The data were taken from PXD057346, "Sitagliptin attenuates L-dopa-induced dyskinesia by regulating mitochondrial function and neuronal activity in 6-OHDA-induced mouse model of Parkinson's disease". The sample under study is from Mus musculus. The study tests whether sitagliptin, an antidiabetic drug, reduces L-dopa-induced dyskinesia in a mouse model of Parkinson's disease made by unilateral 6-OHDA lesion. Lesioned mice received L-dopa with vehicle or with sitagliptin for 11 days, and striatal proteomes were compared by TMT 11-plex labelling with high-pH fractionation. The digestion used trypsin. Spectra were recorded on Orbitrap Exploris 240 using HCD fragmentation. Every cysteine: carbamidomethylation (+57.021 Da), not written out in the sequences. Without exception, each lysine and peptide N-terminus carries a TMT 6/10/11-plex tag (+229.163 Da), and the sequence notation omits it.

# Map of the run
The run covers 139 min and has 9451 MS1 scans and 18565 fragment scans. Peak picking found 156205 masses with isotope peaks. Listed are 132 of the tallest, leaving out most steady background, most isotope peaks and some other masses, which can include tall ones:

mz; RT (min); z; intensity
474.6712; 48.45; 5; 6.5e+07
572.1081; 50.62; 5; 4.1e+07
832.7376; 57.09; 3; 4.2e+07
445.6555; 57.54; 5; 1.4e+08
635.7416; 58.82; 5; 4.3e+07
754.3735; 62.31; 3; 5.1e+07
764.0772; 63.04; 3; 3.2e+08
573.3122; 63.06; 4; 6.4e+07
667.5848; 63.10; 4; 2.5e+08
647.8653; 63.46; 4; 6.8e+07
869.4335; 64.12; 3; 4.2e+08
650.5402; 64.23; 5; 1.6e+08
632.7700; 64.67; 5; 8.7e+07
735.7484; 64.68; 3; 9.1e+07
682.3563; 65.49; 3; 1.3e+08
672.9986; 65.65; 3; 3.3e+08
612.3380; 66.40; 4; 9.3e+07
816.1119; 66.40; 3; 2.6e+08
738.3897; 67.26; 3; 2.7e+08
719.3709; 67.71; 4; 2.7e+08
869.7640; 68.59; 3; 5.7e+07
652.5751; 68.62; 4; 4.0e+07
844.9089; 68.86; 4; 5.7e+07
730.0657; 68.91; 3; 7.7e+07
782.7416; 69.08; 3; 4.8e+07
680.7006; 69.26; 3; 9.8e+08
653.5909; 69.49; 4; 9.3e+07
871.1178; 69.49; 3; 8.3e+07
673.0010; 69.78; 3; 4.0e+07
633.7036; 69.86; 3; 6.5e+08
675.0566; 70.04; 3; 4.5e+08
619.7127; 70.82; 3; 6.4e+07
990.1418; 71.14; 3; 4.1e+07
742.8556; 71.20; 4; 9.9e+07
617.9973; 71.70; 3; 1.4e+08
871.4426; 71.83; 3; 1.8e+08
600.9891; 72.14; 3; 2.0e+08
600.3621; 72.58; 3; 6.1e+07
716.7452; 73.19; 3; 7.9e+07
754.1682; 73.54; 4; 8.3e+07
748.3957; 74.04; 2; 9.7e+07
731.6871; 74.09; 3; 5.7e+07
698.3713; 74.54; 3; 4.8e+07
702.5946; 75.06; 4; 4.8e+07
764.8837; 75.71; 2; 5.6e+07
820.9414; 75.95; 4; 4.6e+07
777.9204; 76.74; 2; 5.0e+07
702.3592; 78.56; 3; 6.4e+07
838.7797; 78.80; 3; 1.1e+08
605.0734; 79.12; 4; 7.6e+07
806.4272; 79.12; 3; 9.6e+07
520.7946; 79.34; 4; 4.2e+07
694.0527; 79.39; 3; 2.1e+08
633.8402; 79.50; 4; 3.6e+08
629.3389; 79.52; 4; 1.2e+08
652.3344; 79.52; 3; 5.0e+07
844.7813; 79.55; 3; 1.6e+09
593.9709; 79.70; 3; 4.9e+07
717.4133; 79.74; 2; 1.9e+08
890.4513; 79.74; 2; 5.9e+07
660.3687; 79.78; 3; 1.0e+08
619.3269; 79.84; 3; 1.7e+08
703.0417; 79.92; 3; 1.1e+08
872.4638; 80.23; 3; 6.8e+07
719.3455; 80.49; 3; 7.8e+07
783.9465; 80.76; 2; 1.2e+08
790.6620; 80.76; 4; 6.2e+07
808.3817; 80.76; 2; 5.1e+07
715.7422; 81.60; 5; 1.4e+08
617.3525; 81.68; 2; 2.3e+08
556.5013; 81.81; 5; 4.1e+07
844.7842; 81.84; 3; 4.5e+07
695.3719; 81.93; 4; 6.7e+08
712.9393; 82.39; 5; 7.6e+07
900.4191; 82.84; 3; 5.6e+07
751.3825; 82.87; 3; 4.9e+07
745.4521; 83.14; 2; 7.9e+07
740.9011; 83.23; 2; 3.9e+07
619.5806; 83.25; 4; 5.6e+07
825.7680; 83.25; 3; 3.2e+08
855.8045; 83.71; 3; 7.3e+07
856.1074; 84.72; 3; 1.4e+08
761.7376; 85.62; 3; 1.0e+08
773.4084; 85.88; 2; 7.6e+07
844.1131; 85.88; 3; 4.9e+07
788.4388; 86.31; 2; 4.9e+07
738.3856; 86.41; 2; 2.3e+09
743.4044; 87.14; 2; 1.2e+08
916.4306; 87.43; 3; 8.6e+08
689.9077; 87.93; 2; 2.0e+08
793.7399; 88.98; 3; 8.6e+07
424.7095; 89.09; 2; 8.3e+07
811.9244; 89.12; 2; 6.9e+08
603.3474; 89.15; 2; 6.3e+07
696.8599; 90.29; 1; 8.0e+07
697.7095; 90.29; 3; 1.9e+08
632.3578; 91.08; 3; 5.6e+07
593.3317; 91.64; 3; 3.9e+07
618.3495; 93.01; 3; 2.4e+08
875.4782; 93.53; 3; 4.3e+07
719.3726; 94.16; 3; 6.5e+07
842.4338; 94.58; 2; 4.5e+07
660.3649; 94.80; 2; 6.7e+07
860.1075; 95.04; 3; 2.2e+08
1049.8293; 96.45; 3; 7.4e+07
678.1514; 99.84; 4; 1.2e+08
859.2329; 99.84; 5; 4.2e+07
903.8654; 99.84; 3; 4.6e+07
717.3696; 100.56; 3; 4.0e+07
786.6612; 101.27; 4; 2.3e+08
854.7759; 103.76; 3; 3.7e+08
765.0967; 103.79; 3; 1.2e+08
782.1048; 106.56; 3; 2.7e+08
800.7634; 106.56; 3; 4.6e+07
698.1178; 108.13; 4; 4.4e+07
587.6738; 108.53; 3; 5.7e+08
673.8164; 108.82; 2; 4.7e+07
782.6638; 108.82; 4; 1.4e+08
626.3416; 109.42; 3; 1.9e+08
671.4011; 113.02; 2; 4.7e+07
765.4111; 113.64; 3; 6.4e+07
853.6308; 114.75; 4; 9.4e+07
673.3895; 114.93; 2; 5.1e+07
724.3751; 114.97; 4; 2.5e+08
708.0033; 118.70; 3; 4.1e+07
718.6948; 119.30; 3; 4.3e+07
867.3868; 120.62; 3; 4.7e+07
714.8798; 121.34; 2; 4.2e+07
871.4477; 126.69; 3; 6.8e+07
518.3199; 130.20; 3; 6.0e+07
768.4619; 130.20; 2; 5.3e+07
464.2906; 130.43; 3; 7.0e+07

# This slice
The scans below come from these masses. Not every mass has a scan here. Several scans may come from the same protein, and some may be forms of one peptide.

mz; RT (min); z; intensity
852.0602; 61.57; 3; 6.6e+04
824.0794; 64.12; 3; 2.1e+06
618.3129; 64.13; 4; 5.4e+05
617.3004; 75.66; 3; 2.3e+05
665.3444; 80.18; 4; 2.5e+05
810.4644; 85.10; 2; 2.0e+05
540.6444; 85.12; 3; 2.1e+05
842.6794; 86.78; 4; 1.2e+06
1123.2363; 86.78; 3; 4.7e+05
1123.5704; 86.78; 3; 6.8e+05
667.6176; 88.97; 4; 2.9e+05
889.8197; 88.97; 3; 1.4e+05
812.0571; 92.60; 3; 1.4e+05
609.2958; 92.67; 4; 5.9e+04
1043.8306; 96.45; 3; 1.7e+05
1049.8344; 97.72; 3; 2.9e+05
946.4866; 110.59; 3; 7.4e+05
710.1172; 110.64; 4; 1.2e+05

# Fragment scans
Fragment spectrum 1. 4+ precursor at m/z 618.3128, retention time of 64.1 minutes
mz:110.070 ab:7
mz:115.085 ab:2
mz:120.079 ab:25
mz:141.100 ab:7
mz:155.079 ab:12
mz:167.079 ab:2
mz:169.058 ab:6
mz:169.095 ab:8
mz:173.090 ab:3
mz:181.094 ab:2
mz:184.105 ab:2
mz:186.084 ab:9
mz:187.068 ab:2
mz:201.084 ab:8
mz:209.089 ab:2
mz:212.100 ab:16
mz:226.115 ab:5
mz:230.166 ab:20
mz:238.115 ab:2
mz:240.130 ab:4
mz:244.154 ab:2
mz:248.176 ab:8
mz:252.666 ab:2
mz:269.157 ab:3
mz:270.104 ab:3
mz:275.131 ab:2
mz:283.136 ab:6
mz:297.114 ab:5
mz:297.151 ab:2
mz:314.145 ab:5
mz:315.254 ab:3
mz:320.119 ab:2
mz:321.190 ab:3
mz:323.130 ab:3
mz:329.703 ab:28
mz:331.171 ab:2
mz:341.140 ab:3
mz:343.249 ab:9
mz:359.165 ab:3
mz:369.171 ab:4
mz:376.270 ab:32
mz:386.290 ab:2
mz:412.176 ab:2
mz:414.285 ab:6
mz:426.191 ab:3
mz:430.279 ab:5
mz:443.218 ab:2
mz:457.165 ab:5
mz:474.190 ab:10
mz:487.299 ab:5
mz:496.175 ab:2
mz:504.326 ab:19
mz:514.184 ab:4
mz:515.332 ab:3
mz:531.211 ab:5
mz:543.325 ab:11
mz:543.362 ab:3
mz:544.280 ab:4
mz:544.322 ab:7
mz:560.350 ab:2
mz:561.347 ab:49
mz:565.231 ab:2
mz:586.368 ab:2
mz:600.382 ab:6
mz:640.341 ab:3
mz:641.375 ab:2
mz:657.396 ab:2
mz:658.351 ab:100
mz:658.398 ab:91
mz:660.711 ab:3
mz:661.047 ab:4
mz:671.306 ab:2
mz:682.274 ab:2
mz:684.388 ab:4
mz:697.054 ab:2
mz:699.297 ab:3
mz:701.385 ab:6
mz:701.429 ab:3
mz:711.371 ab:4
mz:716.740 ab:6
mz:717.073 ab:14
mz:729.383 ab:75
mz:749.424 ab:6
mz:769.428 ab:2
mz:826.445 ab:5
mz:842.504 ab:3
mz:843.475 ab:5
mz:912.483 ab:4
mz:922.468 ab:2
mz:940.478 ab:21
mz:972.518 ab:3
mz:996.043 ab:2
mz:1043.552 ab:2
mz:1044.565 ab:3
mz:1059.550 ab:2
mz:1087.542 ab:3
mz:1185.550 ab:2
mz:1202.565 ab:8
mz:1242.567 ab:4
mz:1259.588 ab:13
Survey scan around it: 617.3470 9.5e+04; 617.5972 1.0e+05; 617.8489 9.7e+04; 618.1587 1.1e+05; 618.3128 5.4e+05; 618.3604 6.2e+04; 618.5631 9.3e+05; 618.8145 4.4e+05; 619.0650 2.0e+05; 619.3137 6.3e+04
Peak assignments:
- 376.270: y1 +K
- 504.326: y2 +Q
- 252.666: y2 2+
- 561.347: y3 +G
- 658.398: y4 +P
- 329.703: y4 2+
- 843.475: y6 +GQ
- 972.518: y7 +E
- 1043.552: y8 +A
- 343.249: b1 +L
- 414.285: b2 +A
- 543.325: b3 +E
- 658.351: b4 +D
- 729.383: b5 +A
- 826.445: b6 +P
- 940.478: b7 +N
- 1087.542: b8 +F
- 1202.565: b9 +D
- 1259.588: b10 +G
- 487.299: y2-NH3
- 244.154: y2-NH3 2+
- 544.322: y3-NH3
- 641.375: y4-NH3
- 321.190: y4-NH3 2+
- 769.428: y5-NH3
- 640.341: b4-H2O
- 711.371: b5-H2O
- 922.468: b7-H2O
- 1185.550: b9-NH3
- 1242.567: b10-NH3
- 315.254: a1
- 386.290: a2
- 515.332: a3
- 912.483: a7
- 1059.550: a8
- 141.100: int. AP-CO
- 155.079: int. GP
- 169.095: int. AP
- 173.090: int. AE-CO
- 184.105: int. PN-CO
- 186.084: int. GQ
- 187.068: int. DA
- 201.084: int. AE
- 212.100: int. PN
- 226.115: int. QP
- 240.130: int. PAA
- 270.104: int. DGP
- 283.136: int. APN
- 297.151: int. GPAA
- 320.119: int. FDG
- 341.140: int. DGPA
- 359.165: int. PNF
- 369.171: int. PAAE
- 412.176: int. EGQP
- 426.191: int. PAAEG
- 474.190: int. PNFD
- 531.211: int. PNFDG
- 120.079: imm F
- 230.166: cleaved tag
ID: LAEDAPNFDGPAAEGQPGQK - 0.99

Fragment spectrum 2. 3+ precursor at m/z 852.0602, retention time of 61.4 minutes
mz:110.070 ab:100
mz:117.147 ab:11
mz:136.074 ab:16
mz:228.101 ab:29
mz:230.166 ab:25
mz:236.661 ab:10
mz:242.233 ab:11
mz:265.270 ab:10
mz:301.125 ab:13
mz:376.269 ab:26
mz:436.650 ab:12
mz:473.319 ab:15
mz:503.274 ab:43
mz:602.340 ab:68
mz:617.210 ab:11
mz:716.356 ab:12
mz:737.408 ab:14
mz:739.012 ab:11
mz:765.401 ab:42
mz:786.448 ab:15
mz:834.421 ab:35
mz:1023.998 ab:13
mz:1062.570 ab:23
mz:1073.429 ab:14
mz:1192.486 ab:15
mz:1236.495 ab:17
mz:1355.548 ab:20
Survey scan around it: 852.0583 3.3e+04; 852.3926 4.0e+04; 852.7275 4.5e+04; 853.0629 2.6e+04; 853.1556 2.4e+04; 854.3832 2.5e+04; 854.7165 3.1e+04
Peak assignments:
- 1192.486: y12
- 1355.548: y13 +Y
- 503.274: b2 +SW
- 602.340: b3 +V
- 765.401: b4 +Y
- 1062.570: b7 +SPL
- 1023.998: b16 2+
- 834.421: b5-H2O
- 716.356: b10-H2O 2+
- 737.408: a4
- 301.125: int. HY
- 110.070: imm H
- 136.074: imm Y
- 230.166: cleaved tag
ID: SWVYSPLHYSARPASDGESDT - 0.90

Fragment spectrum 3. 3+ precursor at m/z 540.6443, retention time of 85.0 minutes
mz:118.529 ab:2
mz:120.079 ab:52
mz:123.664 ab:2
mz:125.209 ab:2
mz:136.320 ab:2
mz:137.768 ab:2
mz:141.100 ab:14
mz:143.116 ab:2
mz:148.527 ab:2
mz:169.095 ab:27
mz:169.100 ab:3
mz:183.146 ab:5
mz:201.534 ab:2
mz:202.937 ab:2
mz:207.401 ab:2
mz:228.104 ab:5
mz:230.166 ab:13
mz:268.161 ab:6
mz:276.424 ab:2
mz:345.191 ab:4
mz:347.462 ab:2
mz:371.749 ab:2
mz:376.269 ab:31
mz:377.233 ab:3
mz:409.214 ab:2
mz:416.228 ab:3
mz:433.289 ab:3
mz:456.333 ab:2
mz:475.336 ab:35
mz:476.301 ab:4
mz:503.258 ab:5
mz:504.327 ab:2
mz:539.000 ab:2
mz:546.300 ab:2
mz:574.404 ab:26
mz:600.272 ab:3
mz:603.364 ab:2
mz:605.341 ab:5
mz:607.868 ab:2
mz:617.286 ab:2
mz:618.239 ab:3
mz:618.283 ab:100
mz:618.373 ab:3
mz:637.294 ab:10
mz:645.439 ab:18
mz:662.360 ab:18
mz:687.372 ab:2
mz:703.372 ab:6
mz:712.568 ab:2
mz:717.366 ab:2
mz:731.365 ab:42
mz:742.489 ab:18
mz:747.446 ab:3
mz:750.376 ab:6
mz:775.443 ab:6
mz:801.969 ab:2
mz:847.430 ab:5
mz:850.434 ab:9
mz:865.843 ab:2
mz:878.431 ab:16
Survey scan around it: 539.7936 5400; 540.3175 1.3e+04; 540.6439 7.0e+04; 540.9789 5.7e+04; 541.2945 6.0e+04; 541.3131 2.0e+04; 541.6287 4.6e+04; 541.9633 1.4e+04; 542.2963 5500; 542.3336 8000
Peak assignments:
- 376.269: y1 +K
- 475.336: y2 +V
- 574.404: y3 +V
- 645.439: y4 +A
- 742.489: y5 +P
- 371.749: y5 2+
- 345.191: b1 +N(deam)
- 416.228: b2 +A
- 503.258: b3 +S
- 618.283: b4 +D
- 731.365: b5 +L
- 878.431: b6 +F
- 600.272: b4-H2O
- 703.372: a5
- 850.434: a6
- 141.100: int. PA-CO
- 169.095: int. PA
- 268.161: int. PAV
- 120.079: imm F
- 230.166: cleaved tag
ID: N(deam)ASDLFPAVVK - 0.99

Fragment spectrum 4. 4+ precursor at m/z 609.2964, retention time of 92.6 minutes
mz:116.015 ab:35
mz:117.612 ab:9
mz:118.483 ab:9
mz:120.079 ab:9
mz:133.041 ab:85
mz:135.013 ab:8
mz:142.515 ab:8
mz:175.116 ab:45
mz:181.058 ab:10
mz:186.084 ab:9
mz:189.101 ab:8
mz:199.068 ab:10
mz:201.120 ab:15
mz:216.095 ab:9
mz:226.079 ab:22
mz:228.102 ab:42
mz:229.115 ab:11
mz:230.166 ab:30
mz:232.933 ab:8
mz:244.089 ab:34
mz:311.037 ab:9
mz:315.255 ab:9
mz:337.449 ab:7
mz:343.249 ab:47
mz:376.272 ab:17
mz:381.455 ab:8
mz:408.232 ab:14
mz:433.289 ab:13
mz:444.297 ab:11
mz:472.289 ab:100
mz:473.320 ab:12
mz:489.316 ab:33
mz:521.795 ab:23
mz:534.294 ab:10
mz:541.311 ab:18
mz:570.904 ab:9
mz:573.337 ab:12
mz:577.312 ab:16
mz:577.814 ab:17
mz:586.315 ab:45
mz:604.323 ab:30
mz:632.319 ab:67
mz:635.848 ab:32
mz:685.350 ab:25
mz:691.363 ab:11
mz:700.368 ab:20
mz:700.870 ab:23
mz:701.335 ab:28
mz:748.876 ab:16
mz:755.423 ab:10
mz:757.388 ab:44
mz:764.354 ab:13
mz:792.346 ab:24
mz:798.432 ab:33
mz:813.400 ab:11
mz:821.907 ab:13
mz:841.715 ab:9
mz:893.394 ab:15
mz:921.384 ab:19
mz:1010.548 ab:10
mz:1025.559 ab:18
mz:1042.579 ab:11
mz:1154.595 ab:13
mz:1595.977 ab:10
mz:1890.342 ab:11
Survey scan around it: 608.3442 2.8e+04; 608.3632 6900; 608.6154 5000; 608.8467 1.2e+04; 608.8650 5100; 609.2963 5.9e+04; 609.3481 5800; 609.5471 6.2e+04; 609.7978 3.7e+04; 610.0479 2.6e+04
Peak assignments:
- 175.116: y1 +R
- 444.297: y3 +IR
- 573.337: y4 +E
- 408.232: y6 2+ +IE
- 1042.579: y8 +NI
- 521.795: y8 2+
- 586.315: y9 2+ +E
- 635.848: y10 2+ +V
- 700.368: y11 2+ +E
- 757.388: y12 2+ +N
- 821.907: y13 2+ +E
- 343.249: b1 +L
- 472.289: b2 +E
- 632.319: b3 +C
- 792.346: b4 +C
- 921.384: b5 +E
- 685.350: y5-NH3
- 798.432: y6-NH3
- 1025.559: y8-NH3
- 1154.595: y9-NH3
- 577.312: y9-H2O 2+
- 691.363: y11-H2O 2+
- 748.876: y12-NH3 2+
- 813.400: y13-NH3 2+
- 315.255: a1
- 604.323: a3
- 764.354: a4
- 893.394: a5
- 201.120: int. EV-CO
- 216.095: int. EN-CO
- 226.079: int. EN-H2O
- 229.115: int. EV
- 244.089: int. EN
- 133.041: imm C(cam)
- 230.166: cleaved tag
- 577.814: y9-H2O 2+ isotope
- 700.870: y11 2+ isotope
ID: LECCENEVENIIEEIRR - 0.99

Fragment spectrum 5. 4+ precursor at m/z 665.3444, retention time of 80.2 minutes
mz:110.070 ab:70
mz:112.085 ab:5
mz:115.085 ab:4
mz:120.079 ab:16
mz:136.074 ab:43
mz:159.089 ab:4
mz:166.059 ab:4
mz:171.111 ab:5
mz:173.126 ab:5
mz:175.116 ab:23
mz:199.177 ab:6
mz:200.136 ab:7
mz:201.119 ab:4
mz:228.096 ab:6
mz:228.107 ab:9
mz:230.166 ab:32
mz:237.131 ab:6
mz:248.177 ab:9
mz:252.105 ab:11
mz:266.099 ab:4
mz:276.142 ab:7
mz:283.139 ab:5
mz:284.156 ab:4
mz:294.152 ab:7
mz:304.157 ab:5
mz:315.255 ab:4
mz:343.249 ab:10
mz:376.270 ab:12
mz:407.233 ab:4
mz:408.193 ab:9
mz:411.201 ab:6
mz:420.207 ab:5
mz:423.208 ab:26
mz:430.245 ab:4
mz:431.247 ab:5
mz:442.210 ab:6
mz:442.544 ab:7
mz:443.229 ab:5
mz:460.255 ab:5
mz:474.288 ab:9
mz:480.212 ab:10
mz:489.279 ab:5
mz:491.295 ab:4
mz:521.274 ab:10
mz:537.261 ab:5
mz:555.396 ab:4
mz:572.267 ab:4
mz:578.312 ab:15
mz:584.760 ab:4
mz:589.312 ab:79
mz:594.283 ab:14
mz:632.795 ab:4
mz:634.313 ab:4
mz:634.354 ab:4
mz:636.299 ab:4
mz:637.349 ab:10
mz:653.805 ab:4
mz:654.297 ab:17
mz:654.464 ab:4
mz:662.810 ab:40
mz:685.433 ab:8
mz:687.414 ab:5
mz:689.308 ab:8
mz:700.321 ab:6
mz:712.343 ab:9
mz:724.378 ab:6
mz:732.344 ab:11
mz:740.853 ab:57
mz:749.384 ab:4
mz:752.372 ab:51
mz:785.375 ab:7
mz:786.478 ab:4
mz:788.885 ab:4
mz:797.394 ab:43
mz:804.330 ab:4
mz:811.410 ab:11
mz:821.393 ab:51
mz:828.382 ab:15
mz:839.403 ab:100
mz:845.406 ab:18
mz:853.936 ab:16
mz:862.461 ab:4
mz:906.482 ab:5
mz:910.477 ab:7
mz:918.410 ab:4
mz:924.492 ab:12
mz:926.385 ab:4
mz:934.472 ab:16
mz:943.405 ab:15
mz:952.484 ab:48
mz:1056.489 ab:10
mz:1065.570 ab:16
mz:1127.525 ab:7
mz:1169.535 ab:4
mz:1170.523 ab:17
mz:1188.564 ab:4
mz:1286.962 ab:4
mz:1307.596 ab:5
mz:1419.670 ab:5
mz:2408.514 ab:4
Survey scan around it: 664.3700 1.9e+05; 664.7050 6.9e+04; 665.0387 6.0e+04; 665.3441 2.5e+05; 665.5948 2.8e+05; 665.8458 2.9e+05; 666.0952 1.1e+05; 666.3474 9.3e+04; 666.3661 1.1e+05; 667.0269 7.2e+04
Peak assignments:
- 175.116: y1 +R
- 304.157: y2 +E
- 460.255: y3 +R
- 845.406: y6 +QQE
- 423.208: y6 2+
- 537.261: y8 2+ +ID
- 594.283: y9 2+ +N
- 662.810: y10 2+ +H
- 442.210: y10 3+
- 712.343: y11 2+ +V
- 740.853: y12 2+ +G
- 797.394: y13 2+ +L
- 853.936: y14 2+ +L
- 910.477: y15 2+ +L
- 343.249: b1 +I
- 474.288: b2 +M
- 589.312: b3 +D
- 752.372: b4 +Y
- 839.403: b5 +S
- 952.484: b6 +L
- 1065.570: b7 +L
- 443.229: y3-NH3
- 572.267: y4-NH3
- 700.321: y5-NH3
- 828.382: y6-NH3
- 943.405: y7-NH3
- 1056.489: y8-NH3
- 1170.523: y9-NH3
- 1307.596: y10-NH3
- 653.805: y10-H2O 2+
- 654.297: y10-NH3 2+
- 732.344: y12-NH3 2+
- 788.885: y13-NH3 2+
- 821.393: b5-H2O
- 934.472: b6-H2O
- 315.255: a1
- 724.378: a4
- 811.410: a5
- 924.492: a6
- 171.111: int. LG
- 173.126: int. SL-CO
- 201.119: int. SL
- 237.131: int. VH
- 252.105: int. HN
- 294.152: int. GVH
- 407.233: int. LGVH
- 408.193: int. GVHN
- 480.212: int. HNID
- 110.070: imm H
- 112.085: imm R-NH3
- 136.074: imm Y
- 230.166: cleaved tag
- 442.544: y10 3+ isotope
ID: IMDYSLLLGVHNIDQQERER - 0.99

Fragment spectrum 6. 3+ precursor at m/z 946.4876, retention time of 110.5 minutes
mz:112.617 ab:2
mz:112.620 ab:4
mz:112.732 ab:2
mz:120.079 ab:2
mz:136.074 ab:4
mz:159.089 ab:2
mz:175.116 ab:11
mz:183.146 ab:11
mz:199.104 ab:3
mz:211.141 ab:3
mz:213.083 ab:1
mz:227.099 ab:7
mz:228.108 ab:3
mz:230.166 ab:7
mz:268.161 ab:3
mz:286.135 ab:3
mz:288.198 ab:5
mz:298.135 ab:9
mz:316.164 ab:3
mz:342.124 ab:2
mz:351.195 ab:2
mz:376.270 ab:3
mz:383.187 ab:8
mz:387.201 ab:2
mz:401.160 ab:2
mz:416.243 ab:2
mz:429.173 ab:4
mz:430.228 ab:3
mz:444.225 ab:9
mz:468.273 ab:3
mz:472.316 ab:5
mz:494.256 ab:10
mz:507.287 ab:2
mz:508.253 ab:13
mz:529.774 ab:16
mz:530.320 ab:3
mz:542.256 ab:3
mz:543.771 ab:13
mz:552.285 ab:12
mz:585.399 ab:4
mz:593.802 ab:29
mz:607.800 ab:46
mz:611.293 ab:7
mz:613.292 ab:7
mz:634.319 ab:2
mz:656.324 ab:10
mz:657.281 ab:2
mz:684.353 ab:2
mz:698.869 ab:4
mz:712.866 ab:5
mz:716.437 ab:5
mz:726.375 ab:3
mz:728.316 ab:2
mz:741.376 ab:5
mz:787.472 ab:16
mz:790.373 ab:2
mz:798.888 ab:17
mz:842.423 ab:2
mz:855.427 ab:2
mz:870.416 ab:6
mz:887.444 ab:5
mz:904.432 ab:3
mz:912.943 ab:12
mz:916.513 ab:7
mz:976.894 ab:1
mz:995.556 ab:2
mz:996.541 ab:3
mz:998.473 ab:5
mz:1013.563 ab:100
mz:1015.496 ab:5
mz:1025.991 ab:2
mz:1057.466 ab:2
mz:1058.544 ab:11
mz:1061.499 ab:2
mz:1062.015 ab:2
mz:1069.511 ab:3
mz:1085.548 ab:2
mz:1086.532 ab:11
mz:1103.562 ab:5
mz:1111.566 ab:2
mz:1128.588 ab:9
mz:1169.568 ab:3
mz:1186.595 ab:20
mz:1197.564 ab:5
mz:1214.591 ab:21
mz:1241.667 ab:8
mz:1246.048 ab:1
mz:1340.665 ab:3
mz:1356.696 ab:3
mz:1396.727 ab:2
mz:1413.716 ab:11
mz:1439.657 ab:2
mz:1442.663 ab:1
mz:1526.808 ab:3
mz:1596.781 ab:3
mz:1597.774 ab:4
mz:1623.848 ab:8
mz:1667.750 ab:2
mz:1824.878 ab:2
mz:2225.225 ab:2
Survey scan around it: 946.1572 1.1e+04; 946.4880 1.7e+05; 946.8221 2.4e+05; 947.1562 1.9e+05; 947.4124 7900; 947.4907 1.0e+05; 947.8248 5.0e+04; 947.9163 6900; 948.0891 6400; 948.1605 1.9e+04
Peak assignments:
- 175.116: y1 +R
- 288.198: y2 +L
- 472.316: y4 +AI
- 585.399: y5 +L
- 716.437: y6 +M
- 787.472: y7 +A
- 916.513: y8 +E
- 1013.563: y9 +P
- 507.287: y9 2+
- 1128.588: y10 +D
- 1241.667: y11 +L
- 1356.696: y12 +D
- 1413.716: y13 +G
- 1526.808: y14 +L
- 1623.848: y15 +P
- 416.243: b1 +W
- 351.195: b3 2+ +RE
- 887.444: b5 +GE
- 444.225: b5 2+
- 1015.496: b6 +Q
- 508.253: b6 2+
- 1086.532: b7 +A
- 543.771: b7 2+
- 1214.591: b8 +Q
- 607.800: b8 2+
- 656.324: b9 2+ +P
- 712.866: b10 2+ +L
- 741.376: b11 2+ +G
- 1596.781: b12 +D
- 798.888: b12 2+
- 855.427: b13 2+ +L
- 1824.878: b14 +D
- 912.943: b14 2+
- 1025.991: b16 2+ +PE
- 1061.499: b17 2+ +A
- 995.556: y9-H2O
- 996.541: y9-NH3
- 1111.566: y10-NH3
- 684.353: b3-NH3
- 870.416: b5-NH3
- 998.473: b6-NH3
- 1069.511: b7-NH3
- 1197.564: b8-NH3
- 790.373: b12-NH3 2+
- 904.432: b14-NH3 2+
- 1058.544: a7
- 1186.595: a8
- 183.146: int. PL-CO
- 199.104: int. PE-CO
- 211.141: int. PL
- 213.083: int. DP
- 227.099: int. PE
- 268.161: int. PLG
- 286.135: int. LGD
- 298.135: int. PEA
- 316.164: int. AML
- 342.124: int. DPE
- 383.187: int. PLGD
- 387.201: int. AMLA
- 401.160: int. GDLD
- 429.173: int. PEAM
- 542.256: int. PEAML
- 611.293: int. PLGDLD
- 613.292: int. PEAMLA
- 159.089: imm W
- 230.166: cleaved tag
- 1597.774: b12 isotope
ID: WREGEQAQPLGDLDPEAMLAILR - 0.99

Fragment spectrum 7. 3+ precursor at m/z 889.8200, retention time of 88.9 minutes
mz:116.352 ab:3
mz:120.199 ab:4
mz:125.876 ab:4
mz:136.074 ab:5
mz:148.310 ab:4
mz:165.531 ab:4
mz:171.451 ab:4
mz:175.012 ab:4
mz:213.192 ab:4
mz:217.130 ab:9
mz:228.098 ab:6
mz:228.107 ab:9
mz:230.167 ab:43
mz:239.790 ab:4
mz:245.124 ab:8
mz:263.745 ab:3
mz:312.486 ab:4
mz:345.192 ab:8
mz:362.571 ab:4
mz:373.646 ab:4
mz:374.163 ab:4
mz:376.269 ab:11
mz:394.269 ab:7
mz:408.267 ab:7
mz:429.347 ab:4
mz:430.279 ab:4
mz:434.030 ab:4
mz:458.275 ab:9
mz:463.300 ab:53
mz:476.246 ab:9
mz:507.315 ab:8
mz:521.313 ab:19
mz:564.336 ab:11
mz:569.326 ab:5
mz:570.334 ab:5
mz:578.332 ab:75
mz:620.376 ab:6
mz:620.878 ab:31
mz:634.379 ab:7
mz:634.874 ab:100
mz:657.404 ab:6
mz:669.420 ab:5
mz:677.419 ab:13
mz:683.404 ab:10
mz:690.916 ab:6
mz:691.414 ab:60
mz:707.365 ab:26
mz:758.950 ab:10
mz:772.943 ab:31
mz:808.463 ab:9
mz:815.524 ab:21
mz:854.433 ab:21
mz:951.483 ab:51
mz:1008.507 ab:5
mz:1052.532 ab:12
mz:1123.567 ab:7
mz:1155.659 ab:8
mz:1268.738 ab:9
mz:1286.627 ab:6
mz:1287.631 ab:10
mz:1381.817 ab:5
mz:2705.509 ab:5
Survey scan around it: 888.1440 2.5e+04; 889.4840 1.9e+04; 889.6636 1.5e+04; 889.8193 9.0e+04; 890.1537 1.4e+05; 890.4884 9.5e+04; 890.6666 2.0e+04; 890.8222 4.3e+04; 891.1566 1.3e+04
Peak assignments:
- 376.269: y1 +K
- 463.300: y2 +S
- 707.365: y4 +ED
- 854.433: y5 +F
- 951.483: y6 +P
- 476.246: y6 2+
- 1052.532: y7 +T
- 1123.567: y8 +A
- 1286.627: y9 +Y
- 345.192: b1 +D
- 458.275: b2 +L
- 815.524: b3 +K
- 408.267: b3 2+
- 521.313: b5 2+ +PE
- 1155.659: b6 +N
- 1268.738: b7 +L
- 634.874: b7 2+
- 1381.817: b8 +L
- 691.414: b8 2+
- 772.943: b9 2+ +Y
- 808.463: b10 2+ +A
- 569.326: b6-H2O 2+
- 430.279: a2
- 217.130: int. PF-CO
- 245.124: int. PF
- 374.163: int. PFE
- 136.074: imm Y
- 230.167: cleaved tag
ID: DLKPENLLYATPFEDSK - 0.99

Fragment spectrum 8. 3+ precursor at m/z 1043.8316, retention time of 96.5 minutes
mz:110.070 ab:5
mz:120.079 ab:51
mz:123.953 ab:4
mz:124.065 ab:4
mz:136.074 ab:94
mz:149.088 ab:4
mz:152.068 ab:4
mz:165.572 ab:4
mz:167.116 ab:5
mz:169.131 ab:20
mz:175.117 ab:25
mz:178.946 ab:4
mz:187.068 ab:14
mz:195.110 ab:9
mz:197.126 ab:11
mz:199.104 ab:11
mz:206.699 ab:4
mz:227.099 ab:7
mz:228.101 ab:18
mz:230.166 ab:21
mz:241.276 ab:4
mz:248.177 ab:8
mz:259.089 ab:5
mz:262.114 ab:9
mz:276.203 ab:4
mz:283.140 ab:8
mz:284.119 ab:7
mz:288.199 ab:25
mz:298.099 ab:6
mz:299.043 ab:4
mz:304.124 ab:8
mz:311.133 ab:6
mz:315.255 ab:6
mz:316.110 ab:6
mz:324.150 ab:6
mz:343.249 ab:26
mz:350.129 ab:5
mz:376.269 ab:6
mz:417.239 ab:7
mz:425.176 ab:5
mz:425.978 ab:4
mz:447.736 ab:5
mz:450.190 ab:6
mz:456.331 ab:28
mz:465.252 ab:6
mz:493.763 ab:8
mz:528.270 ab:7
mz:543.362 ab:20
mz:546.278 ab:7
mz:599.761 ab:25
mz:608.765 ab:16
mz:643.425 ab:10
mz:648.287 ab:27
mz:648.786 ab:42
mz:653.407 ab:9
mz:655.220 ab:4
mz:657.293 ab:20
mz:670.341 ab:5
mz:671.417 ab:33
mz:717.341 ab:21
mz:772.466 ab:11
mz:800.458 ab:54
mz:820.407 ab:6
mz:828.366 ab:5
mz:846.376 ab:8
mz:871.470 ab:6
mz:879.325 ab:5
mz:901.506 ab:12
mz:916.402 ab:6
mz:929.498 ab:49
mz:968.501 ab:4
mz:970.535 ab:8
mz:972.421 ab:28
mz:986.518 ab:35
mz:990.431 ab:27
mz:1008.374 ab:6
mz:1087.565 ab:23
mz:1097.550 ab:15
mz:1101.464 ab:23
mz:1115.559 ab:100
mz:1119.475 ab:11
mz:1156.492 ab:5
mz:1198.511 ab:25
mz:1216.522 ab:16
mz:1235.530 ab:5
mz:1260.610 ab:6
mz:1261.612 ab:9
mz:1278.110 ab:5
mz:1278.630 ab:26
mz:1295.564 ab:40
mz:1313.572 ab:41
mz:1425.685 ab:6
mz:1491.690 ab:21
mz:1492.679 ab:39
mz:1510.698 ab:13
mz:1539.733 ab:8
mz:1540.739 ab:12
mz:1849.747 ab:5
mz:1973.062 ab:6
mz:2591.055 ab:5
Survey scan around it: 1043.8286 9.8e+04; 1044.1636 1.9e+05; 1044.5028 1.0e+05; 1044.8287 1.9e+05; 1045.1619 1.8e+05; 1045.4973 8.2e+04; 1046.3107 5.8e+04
Peak assignments: no assignments
ID: no peptide assigned

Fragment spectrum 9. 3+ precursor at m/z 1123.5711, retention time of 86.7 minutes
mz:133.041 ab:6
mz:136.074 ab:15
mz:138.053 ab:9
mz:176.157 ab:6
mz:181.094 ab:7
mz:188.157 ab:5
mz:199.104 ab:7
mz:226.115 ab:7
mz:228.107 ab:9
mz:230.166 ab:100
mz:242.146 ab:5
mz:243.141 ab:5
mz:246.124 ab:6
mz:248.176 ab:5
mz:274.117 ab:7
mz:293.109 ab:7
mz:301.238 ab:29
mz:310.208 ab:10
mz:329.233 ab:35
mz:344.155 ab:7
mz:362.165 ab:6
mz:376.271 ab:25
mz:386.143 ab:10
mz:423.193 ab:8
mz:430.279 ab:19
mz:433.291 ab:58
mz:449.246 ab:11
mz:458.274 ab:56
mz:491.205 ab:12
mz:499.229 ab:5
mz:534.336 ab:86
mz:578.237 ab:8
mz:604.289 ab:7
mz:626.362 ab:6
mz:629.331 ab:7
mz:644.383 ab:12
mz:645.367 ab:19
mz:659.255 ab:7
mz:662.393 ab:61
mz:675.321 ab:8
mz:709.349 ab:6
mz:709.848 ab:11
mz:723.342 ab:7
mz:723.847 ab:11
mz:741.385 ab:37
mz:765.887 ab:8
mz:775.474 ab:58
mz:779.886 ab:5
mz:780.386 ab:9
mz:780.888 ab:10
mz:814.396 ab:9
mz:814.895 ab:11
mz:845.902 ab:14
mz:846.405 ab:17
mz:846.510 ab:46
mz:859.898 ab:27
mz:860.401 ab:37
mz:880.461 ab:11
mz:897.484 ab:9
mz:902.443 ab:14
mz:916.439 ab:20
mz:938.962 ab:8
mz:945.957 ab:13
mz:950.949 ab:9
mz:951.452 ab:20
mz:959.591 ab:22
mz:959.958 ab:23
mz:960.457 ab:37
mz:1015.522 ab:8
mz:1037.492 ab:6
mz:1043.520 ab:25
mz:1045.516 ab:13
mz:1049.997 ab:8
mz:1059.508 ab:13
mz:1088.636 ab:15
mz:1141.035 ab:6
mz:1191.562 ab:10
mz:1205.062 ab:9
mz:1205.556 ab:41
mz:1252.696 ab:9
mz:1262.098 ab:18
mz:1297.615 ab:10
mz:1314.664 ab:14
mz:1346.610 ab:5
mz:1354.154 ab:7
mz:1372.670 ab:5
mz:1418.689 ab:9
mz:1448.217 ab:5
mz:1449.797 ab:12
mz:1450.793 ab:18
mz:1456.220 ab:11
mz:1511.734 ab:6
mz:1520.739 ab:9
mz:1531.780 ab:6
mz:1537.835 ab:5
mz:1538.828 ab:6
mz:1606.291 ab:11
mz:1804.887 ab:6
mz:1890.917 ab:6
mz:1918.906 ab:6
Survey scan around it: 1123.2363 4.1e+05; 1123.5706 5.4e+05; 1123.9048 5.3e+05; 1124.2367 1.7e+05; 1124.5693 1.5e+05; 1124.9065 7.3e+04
Peak assignments: no assignments
ID: unknown

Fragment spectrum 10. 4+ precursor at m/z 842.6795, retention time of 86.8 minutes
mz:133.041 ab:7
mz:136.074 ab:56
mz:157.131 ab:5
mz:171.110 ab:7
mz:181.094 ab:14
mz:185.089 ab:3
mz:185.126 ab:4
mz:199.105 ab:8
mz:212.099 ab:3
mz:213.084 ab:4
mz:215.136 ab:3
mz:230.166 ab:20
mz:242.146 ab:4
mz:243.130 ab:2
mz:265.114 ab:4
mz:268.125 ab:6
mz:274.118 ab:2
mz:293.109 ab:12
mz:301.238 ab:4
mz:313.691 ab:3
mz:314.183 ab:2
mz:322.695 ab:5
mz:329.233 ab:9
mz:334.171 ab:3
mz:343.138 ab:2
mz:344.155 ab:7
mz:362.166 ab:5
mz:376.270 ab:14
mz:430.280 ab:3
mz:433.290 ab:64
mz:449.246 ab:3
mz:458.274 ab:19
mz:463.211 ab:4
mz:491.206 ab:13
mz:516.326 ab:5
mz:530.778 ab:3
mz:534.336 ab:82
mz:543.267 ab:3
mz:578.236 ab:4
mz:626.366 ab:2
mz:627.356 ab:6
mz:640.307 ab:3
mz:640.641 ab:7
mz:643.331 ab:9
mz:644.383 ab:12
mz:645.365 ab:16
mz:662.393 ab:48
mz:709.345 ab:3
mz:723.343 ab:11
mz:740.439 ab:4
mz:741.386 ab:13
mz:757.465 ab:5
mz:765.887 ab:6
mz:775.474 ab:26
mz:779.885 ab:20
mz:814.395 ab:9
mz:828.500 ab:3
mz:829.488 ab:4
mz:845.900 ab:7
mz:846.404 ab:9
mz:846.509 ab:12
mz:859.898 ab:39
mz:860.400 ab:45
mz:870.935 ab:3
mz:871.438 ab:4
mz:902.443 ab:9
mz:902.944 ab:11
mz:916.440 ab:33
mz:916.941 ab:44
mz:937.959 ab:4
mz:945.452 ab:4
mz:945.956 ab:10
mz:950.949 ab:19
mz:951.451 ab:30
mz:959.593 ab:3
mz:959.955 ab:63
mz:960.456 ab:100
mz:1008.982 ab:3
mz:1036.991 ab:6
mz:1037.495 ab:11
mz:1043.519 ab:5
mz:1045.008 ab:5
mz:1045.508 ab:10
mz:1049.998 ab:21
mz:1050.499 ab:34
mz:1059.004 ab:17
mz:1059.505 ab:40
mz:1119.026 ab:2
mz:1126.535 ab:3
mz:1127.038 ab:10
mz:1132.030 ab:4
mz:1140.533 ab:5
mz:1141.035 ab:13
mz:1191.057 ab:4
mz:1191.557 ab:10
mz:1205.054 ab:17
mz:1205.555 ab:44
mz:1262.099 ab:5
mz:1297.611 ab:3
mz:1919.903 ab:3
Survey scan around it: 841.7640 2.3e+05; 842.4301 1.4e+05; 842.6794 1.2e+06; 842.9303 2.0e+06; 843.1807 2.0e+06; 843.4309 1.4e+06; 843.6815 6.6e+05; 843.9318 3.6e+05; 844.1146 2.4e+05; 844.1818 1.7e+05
Peak assignments:
- 376.270: y1 +K
- 433.290: y2 +G
- 534.336: y3 +T
- 662.393: y4 +Q
- 775.474: y5 +L
- 846.509: y6 +A
- 959.593: y7 +L
- 329.233: b1 +V
- 458.274: b2 +E
- 626.366: b4 +PA
- 741.386: b5 +D
- 449.246: b6 2+ +R
- 530.778: b7 2+ +Y
- 643.331: b9 2+ +PQ
- 723.343: b10 2+ +C
- 779.885: b11 2+ +L
- 859.898: b12 2+ +C
- 916.440: b13 2+ +L
- 959.955: b14 2+ +S
- 1059.004: b16 2+ +PT
- 1140.533: b17 2+ +Y
- 1205.054: b18 2+ +E
- 516.326: y3-H2O
- 644.383: y4-H2O
- 645.365: y4-NH3
- 322.695: y4-H2O 2+
- 757.465: y5-H2O
- 828.500: y6-H2O
- 829.488: y6-NH3
- 1043.519: b7-NH3
- 950.949: b14-H2O 2+
- 951.451: b14-NH3 2+
- 1049.998: b16-H2O 2+
- 1050.499: b16-NH3 2+
- 1132.030: b17-NH3 2+
- 301.238: a1
- 430.280: a2
- 157.131: int. LA-CO
- 171.110: int. PT-CO
- 181.094: int. PT-H2O
- 185.089: int. SP
- 185.126: int. LA
- 199.105: int. PT
- 215.136: int. EL-CO
- 242.146: int. LQ
- 243.130: int. EL
- 265.114: int. TY
- 274.118: int. CL
- 293.109: int. YE
- 344.155: int. PTY-H2O
- 362.166: int. PTY
- 491.206: int. PTYE
- 133.041: imm C(cam)
- 136.074: imm Y
- 230.166: cleaved tag
- 860.400: b12 2+ isotope
- 916.941: b13 2+ isotope
- 960.456: b14 2+ isotope
- 1059.505: b16 2+ isotope
- 1141.035: b17 2+ isotope
- 1205.555: b18 2+ isotope
ID: VEPADRYPQCLCLSPTYELALQTGK - 0.99

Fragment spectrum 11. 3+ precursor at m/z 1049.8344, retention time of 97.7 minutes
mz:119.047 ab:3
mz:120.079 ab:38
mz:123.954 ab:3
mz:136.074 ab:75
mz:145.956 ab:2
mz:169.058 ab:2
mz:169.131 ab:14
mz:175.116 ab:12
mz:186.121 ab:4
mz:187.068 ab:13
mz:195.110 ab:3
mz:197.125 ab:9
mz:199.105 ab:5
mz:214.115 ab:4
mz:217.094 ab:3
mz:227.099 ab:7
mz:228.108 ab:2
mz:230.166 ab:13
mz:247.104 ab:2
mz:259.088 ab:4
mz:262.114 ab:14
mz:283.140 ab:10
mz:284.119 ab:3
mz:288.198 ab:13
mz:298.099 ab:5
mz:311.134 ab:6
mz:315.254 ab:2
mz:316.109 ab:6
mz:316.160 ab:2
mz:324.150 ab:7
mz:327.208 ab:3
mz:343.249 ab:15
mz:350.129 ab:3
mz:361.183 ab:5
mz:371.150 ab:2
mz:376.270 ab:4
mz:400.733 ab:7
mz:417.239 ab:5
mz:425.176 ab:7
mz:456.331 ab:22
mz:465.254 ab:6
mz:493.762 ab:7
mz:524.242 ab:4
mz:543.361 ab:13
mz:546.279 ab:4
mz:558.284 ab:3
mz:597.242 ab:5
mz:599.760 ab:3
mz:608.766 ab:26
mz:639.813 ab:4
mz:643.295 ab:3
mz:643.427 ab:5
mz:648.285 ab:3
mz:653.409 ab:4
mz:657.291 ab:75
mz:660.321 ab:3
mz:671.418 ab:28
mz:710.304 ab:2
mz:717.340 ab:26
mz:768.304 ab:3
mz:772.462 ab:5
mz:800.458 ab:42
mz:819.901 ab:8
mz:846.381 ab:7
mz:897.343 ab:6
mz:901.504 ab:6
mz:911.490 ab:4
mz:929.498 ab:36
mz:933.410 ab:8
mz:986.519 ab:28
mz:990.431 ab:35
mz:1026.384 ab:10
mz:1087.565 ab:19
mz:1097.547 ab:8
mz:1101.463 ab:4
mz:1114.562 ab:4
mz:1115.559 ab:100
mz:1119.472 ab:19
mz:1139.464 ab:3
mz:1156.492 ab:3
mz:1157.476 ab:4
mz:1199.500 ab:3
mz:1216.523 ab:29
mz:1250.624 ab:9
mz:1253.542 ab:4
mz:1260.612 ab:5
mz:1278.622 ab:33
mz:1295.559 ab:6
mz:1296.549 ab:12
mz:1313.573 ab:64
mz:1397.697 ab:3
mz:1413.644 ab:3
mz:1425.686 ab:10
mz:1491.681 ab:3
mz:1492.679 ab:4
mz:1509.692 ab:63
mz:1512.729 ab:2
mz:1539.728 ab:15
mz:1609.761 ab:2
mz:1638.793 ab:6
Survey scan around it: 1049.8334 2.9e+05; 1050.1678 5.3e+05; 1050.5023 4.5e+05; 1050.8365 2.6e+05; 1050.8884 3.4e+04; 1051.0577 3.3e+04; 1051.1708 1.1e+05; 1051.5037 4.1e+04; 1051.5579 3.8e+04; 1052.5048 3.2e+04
Peak assignments:
- 175.116: y1 +R
- 288.198: y2 +L
- 417.239: y3 +E
- 546.279: y4 +E
- 660.321: y5 +N
- 717.340: y6 +G
- 846.381: y7 +E
- 933.410: y8 +S
- 990.431: y9 +G
- 1119.472: y10 +E
- 1216.523: y11 +P
- 608.766: y11 2+
- 1313.573: y12 +P
- 657.291: y12 2+
- 1509.692: y14 +PV
- 343.249: b1 +L
- 456.331: b2 +L
- 543.361: b3 +S
- 671.418: b4 +Q
- 800.458: b5 +E
- 929.498: b6 +E
- 986.519: b7 +G
- 1115.559: b8 +E
- 1278.622: b9 +Y
- 1425.686: b10 +F
- 1539.728: b11 +N
- 1638.793: b12 +V
- 643.295: y5-NH3
- 1101.463: y10-H2O
- 1199.500: y11-NH3
- 599.760: y11-H2O 2+
- 1295.559: y12-H2O
- 1296.549: y12-NH3
- 648.285: y12-H2O 2+
- 1491.681: y14-H2O
- 1492.679: y14-NH3
- 653.409: b4-H2O
- 911.490: b6-H2O
- 1097.547: b8-H2O
- 1260.612: b9-H2O
- 315.254: a1
- 643.427: a4
- 772.462: a5
- 901.504: a6
- 1087.565: a8
- 1250.624: a9
- 1397.697: a10
- 169.058: int. EG-H2O
- 169.131: int. VP-CO
- 186.121: int. NV-CO
- 187.068: int. EG
- 195.110: int. PP
- 197.125: int. VP
- 199.105: int. PE-CO
- 214.115: int. NV
- 227.099: int. PE
- 259.088: int. EE
- 262.114: int. FN
- 283.140: int. YF-CO
- 284.119: int. PEG
- 298.099: int. EEG-H2O
- 311.134: int. YF
- 316.109: int. EEG
- 324.150: int. PPE
- 350.129: int. GEY
- 361.183: int. FNV
- 371.150: int. PEGS
- 425.176: int. YFN
- 524.242: int. YFNV
- 597.242: int. PPEGSE
- 120.079: imm F
- 136.074: imm Y
- 230.166: cleaved tag
ID: LLSQEEGEYFNVPVPPEGSEGNEELR - 0.99

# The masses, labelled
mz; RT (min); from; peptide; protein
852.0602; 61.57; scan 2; SWVYSPLHYSARPASDGESDT; Pip5k1c
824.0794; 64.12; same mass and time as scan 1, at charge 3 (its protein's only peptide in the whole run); LAEDAPNFDGPAAEGQPGQK; Eif4g2 (rests on one peptide)
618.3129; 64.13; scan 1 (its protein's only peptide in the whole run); LAEDAPNFDGPAAEGQPGQK; Eif4g2 (rests on one peptide)
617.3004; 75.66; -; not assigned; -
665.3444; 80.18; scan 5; IMDYSLLLGVHNIDQQERER; Pip5k1c
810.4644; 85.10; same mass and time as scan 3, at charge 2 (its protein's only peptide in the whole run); N(deam)ASDLFPAVVK; Ap3b2 (rests on one peptide)
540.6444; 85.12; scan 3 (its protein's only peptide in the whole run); N(deam)ASDLFPAVVK; Ap3b2 (rests on one peptide)
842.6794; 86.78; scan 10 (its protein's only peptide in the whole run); VEPADRYPQCLCLSPTYELALQTGK; Ddx19a (rests on one peptide)
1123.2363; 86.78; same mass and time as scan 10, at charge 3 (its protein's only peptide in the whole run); VEPADRYPQCLCLSPTYELALQTGK; Ddx19a (rests on one peptide)
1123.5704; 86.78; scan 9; not assigned; -
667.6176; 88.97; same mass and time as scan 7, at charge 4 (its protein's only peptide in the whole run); DLKPENLLYATPFEDSK; Pnck (rests on one peptide)
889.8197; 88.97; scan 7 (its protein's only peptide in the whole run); DLKPENLLYATPFEDSK; Pnck (rests on one peptide)
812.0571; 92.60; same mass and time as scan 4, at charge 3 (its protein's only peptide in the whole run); LECCENEVENIIEEIRR; Nub1 (rests on one peptide)
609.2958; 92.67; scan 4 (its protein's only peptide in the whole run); LECCENEVENIIEEIRR; Nub1 (rests on one peptide)
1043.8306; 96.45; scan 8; not assigned; -
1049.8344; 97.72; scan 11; LLSQEEGEYFNVPVPPEGSEGNEELR; Prkcb
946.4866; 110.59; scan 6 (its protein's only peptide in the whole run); WREGEQAQPLGDLDPEAMLAILR; Brat1 (rests on one peptide)
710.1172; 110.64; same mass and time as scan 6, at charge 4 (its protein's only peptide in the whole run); WREGEQAQPLGDLDPEAMLAILR; Brat1 (rests on one peptide)

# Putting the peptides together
- Scans 2 and 5: 2 peptides of Phosphatidylinositol 4-phosphate 5-kinase type-1 gamma (Pip5k1c, O70161). These scans cover residues 314-333 and 641-661 of its 661 residues.